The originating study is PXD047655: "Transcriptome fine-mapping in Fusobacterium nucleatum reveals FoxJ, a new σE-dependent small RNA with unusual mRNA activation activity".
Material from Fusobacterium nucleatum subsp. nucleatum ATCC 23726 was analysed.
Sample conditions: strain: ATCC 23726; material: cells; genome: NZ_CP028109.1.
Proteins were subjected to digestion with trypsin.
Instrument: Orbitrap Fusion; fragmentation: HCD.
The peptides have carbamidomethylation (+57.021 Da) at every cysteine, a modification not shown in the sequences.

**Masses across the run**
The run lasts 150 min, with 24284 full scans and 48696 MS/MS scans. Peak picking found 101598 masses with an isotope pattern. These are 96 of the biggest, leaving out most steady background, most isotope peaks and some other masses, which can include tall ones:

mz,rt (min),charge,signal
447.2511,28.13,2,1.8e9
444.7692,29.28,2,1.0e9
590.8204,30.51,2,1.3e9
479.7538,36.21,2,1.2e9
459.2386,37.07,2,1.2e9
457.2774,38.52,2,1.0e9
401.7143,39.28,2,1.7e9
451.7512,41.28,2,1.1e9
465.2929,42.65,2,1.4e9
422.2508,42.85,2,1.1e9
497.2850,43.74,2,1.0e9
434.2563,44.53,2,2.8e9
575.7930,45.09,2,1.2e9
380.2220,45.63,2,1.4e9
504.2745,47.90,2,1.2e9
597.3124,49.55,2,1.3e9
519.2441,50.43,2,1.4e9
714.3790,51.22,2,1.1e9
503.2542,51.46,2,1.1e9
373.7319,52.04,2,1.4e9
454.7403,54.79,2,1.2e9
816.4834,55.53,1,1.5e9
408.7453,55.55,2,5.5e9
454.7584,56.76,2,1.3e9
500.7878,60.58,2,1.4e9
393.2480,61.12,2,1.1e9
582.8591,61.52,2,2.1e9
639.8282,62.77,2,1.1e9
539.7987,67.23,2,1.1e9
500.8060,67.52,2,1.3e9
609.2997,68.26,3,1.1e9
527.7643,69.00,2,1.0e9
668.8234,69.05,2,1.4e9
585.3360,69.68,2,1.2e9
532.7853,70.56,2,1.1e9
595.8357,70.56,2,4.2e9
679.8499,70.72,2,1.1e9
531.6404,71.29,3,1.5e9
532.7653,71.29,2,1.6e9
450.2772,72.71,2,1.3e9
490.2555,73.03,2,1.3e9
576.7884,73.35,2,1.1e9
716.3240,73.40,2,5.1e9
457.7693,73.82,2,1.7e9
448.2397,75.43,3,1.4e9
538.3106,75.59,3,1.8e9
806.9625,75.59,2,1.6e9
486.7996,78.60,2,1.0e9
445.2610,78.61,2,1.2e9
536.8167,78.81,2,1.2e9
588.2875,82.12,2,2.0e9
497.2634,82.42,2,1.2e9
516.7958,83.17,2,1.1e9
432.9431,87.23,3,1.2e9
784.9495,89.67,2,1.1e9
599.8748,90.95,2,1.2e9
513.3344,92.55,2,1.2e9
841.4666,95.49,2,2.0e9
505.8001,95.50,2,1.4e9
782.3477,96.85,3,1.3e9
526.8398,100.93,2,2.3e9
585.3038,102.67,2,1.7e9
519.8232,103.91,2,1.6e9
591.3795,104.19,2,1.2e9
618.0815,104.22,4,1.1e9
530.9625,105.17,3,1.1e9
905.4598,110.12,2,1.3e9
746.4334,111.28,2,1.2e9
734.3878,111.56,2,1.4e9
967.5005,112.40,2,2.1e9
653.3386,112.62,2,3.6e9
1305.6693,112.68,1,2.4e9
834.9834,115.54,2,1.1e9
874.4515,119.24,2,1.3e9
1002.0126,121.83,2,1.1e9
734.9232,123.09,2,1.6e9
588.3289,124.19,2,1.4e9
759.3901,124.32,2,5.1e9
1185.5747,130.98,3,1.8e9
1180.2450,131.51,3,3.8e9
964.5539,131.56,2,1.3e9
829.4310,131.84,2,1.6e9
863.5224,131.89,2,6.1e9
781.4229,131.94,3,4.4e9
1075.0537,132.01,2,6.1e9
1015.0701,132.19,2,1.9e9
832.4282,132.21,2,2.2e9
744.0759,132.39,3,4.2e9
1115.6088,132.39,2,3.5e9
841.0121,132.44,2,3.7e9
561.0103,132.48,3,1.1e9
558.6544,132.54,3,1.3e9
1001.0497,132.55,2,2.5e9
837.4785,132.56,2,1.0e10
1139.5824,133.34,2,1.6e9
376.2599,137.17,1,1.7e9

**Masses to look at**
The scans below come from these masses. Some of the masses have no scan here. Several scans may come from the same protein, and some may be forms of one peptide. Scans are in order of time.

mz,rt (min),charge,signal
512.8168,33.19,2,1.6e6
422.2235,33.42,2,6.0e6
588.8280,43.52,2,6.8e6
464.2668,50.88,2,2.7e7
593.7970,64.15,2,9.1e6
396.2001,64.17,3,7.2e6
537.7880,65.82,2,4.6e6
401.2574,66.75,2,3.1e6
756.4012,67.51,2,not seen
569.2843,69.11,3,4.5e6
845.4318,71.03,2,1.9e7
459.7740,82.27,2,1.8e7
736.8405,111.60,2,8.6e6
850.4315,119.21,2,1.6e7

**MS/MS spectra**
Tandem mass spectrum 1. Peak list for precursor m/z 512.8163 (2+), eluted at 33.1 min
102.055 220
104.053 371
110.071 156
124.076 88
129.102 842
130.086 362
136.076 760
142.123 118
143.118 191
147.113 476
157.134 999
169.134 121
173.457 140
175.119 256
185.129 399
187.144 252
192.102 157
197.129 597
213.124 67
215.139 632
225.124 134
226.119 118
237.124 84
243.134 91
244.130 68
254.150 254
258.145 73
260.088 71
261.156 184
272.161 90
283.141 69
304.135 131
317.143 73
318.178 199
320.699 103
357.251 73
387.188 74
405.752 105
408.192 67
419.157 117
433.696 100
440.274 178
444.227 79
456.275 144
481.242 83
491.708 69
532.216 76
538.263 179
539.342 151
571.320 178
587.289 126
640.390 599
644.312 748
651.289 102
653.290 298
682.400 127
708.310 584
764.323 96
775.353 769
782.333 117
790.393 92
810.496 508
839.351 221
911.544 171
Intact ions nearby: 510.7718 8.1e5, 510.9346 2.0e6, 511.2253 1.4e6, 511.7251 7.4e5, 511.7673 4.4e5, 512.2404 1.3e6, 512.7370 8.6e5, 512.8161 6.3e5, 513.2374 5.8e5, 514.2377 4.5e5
Top hit: LTGITVHRK
Probability correct: 99%
From: RelA/SpoT family protein (relA, D5RBD6)
Interpreted peaks:
imm. H	110.071
y1-H2O	129.102
y1-NH3	130.086
y1	147.113
a2	187.144
b2-H2O	197.129
b2	215.139
b3-H2O	254.150
b3	272.161
y5(2+)	320.699
y7(2+)	405.752
y3	440.274
y8(2+)	456.275
y4	539.342
y5	640.390
y7	810.496
y8	911.544

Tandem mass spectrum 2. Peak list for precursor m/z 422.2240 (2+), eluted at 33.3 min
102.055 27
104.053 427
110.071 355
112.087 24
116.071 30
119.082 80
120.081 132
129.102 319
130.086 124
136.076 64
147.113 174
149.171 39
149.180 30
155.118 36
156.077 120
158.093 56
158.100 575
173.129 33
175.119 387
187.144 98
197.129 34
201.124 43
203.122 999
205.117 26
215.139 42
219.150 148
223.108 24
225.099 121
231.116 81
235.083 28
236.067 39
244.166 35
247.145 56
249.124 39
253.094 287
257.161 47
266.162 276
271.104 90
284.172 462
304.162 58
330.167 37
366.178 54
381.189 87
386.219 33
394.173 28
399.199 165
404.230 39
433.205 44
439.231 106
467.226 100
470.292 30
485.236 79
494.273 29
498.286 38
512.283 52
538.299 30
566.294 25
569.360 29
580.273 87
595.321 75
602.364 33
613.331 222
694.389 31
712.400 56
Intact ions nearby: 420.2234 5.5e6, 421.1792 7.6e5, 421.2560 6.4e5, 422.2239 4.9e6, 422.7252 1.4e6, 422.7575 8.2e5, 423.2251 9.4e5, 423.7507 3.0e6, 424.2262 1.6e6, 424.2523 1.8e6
Top hit: MVTIDHK
Probability correct: 99%
From: RelA/SpoT family protein (relA, D5RBD6)
Interpreted peaks:
imm. M	104.053
imm. H	110.071
y1-H2O	129.102
y1-NH3	130.086
y1	147.113
internal VT-CO	173.129
internal TI-CO	187.144
internal TI-H2O	197.129
internal VT	201.124
a2	203.122
internal TI	215.139
internal DH-CO	225.099
b2	231.116
internal DH	253.094
y2-H2O	266.162
y2	284.172
internal TID	330.167
internal IDH	366.178
y3-H2O	381.189
y3	399.199
internal TIDH	467.226
y4-H2O	494.273
y4	512.283
y5-H2O	595.321
y5	613.331
y6-H2O	694.389
y6	712.400

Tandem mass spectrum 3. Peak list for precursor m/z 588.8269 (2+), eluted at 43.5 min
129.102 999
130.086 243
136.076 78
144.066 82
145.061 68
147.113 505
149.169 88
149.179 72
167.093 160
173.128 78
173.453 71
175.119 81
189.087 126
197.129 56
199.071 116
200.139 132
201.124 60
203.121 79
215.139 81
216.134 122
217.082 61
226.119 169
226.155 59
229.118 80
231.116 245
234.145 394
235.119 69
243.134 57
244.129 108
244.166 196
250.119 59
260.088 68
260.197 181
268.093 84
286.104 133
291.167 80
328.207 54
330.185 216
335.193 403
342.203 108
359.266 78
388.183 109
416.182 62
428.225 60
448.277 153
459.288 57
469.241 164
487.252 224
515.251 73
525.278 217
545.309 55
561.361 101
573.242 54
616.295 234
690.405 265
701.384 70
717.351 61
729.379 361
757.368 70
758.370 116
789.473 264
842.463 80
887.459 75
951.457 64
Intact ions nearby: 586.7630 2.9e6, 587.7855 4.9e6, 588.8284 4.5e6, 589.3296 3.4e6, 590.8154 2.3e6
Top hit: SGDKVEIITSK
Probability correct: 99%
From: RelA/SpoT family protein (relA, D5RBD6)
Interpreted peaks:
y1-H2O	129.102
y1-NH3	130.086
b2	145.061
y1	147.113
internal TS	189.087
internal IT-H2O	197.129
internal VE-CO	201.124
internal IT	215.139
y2-H2O	216.134
internal VE	229.118
y2	234.145
internal EI	243.134
b5(2+)	244.129
b3	260.088
y3	335.193
internal VEI	342.203
b4	388.183
y4	448.277
y8(2+)	459.288
b5-H2O	469.241
b5	487.252
y10(2+)	545.309
y5	561.361
b6	616.295
y6	690.405
a7	701.384
b7	729.379
y7	789.473
b8	842.463
Looks chimeric with: DTSLTMPHGSK (2+), giving b2 217.082, y3 291.167, y4 428.225, y5 525.278, y7 757.368

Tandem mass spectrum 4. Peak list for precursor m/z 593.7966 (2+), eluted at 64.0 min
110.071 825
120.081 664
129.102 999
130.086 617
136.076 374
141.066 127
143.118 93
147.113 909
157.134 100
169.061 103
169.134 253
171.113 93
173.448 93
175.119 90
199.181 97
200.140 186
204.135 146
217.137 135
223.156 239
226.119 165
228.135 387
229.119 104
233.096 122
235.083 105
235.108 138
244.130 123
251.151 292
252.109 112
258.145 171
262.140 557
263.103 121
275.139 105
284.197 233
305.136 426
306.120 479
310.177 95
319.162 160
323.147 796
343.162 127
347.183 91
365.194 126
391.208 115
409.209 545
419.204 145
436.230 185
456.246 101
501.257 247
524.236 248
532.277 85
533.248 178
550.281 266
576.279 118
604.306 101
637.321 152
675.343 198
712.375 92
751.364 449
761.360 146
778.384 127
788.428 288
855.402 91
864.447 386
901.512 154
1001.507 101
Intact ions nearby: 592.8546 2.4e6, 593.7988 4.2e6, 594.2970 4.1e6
Top hit: ANHLNLDFDK
Probability correct: 99%
From: RelA/SpoT family protein (relA, D5RBD6)
Interpreted peaks:
imm. H	110.071
imm. F	120.081
y1-H2O	129.102
y1-NH3	130.086
y1	147.113
b2-NH3	169.061
internal LN-CO	200.140
internal HL-CO	223.156
internal LN	228.135
internal LD	229.119
internal DF-CO	235.108
y2-H2O	244.130
internal HL	251.151
internal NH	252.109
y2	262.140
internal DF	263.103
b3-H2O	305.136
b3-NH3	306.120
y5(2+)	319.162
b3	323.147
internal NLD	343.162
internal NHL	365.194
y3	409.209
b4-NH3	419.204
b4	436.230
internal LNLD	456.246
y8(2+)	501.257
y4	524.236
b5-NH3	533.248
y5	637.321
y6	751.364
b7-NH3	761.360
b7	778.384
y7	864.447
y8	1001.507

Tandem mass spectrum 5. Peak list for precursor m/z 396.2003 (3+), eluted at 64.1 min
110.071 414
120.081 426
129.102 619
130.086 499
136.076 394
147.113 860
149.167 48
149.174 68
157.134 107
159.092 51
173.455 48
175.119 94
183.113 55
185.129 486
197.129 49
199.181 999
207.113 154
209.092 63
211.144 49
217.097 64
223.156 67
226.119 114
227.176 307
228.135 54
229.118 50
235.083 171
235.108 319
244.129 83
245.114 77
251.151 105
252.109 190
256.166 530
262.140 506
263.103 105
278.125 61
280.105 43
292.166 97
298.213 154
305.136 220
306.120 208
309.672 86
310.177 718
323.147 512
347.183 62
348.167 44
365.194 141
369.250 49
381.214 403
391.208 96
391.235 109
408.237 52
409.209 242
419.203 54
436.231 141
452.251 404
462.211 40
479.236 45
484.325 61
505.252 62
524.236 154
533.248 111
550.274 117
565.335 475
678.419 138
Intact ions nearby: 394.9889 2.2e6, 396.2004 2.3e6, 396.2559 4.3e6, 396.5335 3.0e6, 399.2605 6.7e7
The same neutral mass as scan 4, in a different charge state and at about the same time. Recurring here: that scan's b3, b4, y1, y2, y3 and y4.
Top hit: ANHLNLDFDK
Probability correct: 99%
From: RelA/SpoT family protein (relA, D5RBD6)
Interpreted peaks:
imm. H	110.071
imm. F	120.081
y1-H2O	129.102
y1-NH3	130.086
y1	147.113
y2-H2O	244.129
y2-NH3	245.114
y2	262.140
b3-H2O	305.136
b3-NH3	306.120
b3	323.147
internal NHL	365.194
a4	408.237
y3	409.209
b4-NH3	419.203
b4	436.231
internal NHLN	479.236
y4	524.236
b5-NH3	533.248
b5	550.274
Looks chimeric with: IILAAYK (2+), giving b2 227.176, y2 310.177, y3 381.214, y4 452.251, y5 565.335, y6 678.419

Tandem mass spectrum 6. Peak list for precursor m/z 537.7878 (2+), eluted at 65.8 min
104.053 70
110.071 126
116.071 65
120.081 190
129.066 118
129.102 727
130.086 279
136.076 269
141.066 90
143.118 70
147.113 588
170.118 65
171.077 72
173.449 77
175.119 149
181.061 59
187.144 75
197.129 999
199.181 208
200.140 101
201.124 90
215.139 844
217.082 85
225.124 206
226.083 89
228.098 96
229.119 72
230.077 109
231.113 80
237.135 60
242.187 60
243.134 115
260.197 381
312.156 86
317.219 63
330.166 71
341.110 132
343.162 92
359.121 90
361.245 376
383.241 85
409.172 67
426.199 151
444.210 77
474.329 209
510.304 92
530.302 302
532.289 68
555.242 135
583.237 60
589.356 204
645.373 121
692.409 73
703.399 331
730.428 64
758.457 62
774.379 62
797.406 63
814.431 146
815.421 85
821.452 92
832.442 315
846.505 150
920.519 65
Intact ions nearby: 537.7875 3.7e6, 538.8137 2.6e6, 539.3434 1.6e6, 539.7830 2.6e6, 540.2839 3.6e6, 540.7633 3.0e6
Top hit: ELENDLTLK
Probability correct: 99%
From: RelA/SpoT family protein (relA, D5RBD6)
Interpreted peaks:
y1-H2O	129.102
y1-NH3	130.086
y1	147.113
a2	215.139
b2-H2O	225.124
y2-H2O	242.187
b2	243.134
y2	260.197
internal DLT-H2O	312.156
internal DLT	330.166
internal END-H2O	341.110
internal NDL	343.162
internal END	359.121
y3	361.245
internal NDLT	444.210
y4	474.329
b5-H2O	583.237
y5	589.356
y6	703.399
y7-H2O	814.431
y7-NH3	815.421
y7	832.442

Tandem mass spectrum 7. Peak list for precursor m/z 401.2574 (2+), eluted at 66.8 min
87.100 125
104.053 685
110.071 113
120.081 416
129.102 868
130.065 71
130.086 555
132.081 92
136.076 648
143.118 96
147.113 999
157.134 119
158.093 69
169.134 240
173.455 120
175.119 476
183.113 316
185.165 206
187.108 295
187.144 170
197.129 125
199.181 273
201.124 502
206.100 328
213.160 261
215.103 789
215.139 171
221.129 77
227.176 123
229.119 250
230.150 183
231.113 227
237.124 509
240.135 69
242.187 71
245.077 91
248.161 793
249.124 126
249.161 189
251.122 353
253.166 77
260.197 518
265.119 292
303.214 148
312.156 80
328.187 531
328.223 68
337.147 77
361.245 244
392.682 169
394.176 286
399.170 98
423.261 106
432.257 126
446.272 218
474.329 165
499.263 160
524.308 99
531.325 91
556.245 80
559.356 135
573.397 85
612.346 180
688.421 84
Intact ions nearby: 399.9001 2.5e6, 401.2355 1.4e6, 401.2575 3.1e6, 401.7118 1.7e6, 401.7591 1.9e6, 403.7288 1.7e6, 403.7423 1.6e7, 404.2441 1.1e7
Top hit: LDVLITK
Probability correct: 99%
From: RelA/SpoT family protein (relA, D5RBD6)
Interpreted peaks:
y1-H2O	129.102
y1-NH3	130.086
y1	147.113
a2	201.124
b2	229.119
y2-H2O	230.150
y2	248.161
b3	328.187
internal LIT	328.223
y3	361.245
b4-H2O	423.261
y4	474.329
y5	573.397
y6	688.421

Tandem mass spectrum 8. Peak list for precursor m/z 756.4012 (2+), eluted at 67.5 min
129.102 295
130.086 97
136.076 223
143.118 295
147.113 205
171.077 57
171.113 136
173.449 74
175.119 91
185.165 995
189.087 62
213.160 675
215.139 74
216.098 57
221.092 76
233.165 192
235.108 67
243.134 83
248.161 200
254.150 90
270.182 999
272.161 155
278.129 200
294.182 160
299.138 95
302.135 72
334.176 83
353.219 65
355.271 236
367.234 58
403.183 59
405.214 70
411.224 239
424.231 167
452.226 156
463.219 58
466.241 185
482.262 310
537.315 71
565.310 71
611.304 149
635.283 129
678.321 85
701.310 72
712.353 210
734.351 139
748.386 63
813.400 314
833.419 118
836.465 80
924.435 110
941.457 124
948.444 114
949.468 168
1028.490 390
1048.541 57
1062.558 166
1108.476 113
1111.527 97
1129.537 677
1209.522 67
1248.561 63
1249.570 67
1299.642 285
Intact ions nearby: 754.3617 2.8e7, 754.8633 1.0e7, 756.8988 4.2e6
Top hit: VLGITSQTTEAYTK
Probability correct: 99%
From: Ribonucleoside-diphosphate reductase subunit beta (nrdB, D5RET1)
Interpreted peaks:
y1-H2O	129.102
y1-NH3	130.086
imm. Y	136.076
internal LG-CO	143.118
y1	147.113
internal TS-H2O	171.077
internal LG	171.113
a2	185.165
internal TS	189.087
b2	213.160
internal IT	215.139
internal SQ	216.098
internal AY	235.108
y2	248.161
internal GIT-H2O	254.150
b3	270.182
internal GIT	272.161
internal TEA	302.135
internal TTEA	403.183
y3	411.224
y4	482.262
y5	611.304
y6	712.353
y7	813.400
y8-NH3	924.435
y8	941.457
y9	1028.490
y10-H2O	1111.527
y10	1129.537
y12	1299.642

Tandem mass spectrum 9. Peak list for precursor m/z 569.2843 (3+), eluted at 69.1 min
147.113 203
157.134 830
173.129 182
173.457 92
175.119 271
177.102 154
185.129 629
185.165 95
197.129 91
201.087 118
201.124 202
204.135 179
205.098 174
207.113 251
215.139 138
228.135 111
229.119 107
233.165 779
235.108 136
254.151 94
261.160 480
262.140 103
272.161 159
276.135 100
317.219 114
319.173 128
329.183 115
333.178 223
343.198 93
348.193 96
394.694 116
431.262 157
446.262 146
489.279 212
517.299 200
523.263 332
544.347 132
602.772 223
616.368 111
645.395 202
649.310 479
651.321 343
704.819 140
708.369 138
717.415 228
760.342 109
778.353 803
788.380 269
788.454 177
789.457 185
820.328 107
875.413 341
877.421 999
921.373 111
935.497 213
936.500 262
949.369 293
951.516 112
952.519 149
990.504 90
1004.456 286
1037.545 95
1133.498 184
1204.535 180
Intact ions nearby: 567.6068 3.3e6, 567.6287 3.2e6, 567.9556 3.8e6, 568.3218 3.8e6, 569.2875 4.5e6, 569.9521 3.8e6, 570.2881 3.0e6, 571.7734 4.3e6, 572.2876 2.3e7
Top hit: LALGFAEESHQGQYR
Probability correct: 99%
From: RelA/SpoT family protein (relA, D5RBD6)
Interpreted peaks:
a2	157.134
y1	175.119
b2	185.129
internal GFA	276.135
y6(2+)	394.694
y4	523.263
y10(2+)	602.772
y5	651.321
y12(2+)	704.819
y6	788.380
y7	875.413
y8	1004.456
y9	1133.498
y10	1204.535

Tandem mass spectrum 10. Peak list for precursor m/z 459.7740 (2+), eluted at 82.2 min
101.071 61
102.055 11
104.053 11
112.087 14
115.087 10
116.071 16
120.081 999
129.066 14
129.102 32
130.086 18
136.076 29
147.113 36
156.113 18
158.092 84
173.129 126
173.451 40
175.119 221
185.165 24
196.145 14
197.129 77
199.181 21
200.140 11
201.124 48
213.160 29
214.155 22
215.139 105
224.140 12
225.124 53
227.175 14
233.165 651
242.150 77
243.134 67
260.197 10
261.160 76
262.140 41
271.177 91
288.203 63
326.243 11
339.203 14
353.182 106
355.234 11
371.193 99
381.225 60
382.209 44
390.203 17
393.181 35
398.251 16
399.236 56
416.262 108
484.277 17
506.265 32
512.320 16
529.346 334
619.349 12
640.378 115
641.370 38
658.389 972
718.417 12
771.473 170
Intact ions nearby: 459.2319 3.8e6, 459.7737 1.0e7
Top hit: FIEIQIR
Probability correct: 99%
From: RelA/SpoT family protein (relA, D5RBD6)
Interpreted peaks:
imm. Q	101.071
imm. E	102.055
imm. R-NH3	112.087
imm. F	120.081
y1-NH3	158.092
y1	175.119
internal IQ-CO	214.155
internal IE-CO	215.139
internal IE-H2O	225.124
a2	233.165
internal IQ	242.150
internal IE	243.134
b2	261.160
y2-NH3	271.177
y2	288.203
internal EIQ-H2O	353.182
internal IQI	355.234
internal EIQ	371.193
b3	390.203
y3-H2O	398.251
y3-NH3	399.236
y3	416.262
internal IEIQ	484.277
y4-NH3	512.320
y4	529.346
y5-H2O	640.378
y5	658.389
y6	771.473

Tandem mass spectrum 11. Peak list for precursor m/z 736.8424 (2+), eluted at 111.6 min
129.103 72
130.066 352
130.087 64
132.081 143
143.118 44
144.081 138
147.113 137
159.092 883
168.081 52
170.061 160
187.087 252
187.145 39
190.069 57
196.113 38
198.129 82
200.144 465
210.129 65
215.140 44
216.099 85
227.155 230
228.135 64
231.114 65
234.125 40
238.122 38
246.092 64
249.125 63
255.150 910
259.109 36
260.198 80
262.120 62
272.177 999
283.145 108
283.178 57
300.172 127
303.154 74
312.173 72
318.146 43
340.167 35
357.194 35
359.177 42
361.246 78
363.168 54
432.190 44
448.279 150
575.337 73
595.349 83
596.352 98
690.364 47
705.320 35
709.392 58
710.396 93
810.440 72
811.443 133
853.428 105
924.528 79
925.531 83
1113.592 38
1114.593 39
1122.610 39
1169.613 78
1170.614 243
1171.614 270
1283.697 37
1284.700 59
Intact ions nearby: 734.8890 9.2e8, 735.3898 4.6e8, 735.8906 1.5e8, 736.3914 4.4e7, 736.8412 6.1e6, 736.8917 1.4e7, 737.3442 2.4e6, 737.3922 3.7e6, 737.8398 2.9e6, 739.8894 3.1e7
Top hit: EFDDIYDLMGVR
Probability correct: 90%
From: RelA/SpoT family protein (relA, D5RBD6)
Interpreted peaks:
a2	249.125
b2-H2O	259.109
y5	575.337
y6	690.364
y7	853.428

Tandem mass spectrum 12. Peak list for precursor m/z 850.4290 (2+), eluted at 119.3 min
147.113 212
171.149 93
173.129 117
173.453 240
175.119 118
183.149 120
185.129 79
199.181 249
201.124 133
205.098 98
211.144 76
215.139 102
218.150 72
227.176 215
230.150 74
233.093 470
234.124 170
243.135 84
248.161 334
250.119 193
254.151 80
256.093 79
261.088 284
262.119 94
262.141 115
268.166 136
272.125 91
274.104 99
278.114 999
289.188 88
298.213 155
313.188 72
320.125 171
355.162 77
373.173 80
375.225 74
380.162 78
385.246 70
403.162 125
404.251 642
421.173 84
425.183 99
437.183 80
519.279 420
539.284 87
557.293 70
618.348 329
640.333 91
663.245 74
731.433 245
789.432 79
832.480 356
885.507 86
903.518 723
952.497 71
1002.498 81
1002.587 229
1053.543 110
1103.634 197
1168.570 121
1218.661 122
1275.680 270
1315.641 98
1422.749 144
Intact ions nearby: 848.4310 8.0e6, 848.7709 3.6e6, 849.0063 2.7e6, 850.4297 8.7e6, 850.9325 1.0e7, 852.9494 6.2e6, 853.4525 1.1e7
Top hit: YNFGDTVATLVDGVTK
Probability correct: 99%
From: RelA/SpoT family protein (relA, D5RBD6)
Interpreted peaks:
y1	147.113
internal TV-CO	173.129
internal TV	201.124
internal FG	205.098
internal TL	215.139
y2-H2O	230.150
internal NF-CO	234.124
y2	248.161
a2	250.119
internal GDT-H2O	256.093
b2-NH3	261.088
internal NF	262.119
internal VDG	272.125
internal GDT	274.104
b2	278.114
internal FGD	320.125
internal GDTV	373.173
internal VATL	385.246
y4	404.251
internal FGDT	421.173
b3	425.183
y5	519.279
y6	618.348
y7	731.433
y8	832.480
y9-H2O	885.507
y9	903.518
y10	1002.587
y11	1103.634
y12	1218.661
y13	1275.680
y14	1422.749

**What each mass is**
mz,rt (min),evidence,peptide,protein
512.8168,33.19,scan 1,LTGITVHRK,relA
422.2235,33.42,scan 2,MVTIDHK,relA
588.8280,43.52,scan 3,SGDKVEIITSK,relA
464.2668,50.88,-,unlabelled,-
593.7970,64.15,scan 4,ANHLNLDFDK,relA
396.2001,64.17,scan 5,ANHLNLDFDK,relA
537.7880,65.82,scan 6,ELENDLTLK,relA
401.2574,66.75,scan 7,LDVLITK,relA
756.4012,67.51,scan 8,VLGITSQTTEAYTK,nrdB
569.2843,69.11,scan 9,LALGFAEESHQGQYR,relA
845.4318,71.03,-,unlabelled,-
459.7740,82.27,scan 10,FIEIQIR,relA
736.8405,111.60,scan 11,EFDDIYDLMGVR,relA
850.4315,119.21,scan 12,YNFGDTVATLVDGVTK,relA

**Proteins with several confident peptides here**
- Scans 1, 2, 3, 4, 5, 6, 7, 9, 10, 11 and 12: 10 peptides of RelA/SpoT family protein (relA, D5RBD6). These scans cover residues 14-23, 26-40, 88-103, 252-263, 316-322, 427-433, 436-446, 501-509, 534-540 and 607-615 of its 725 residues.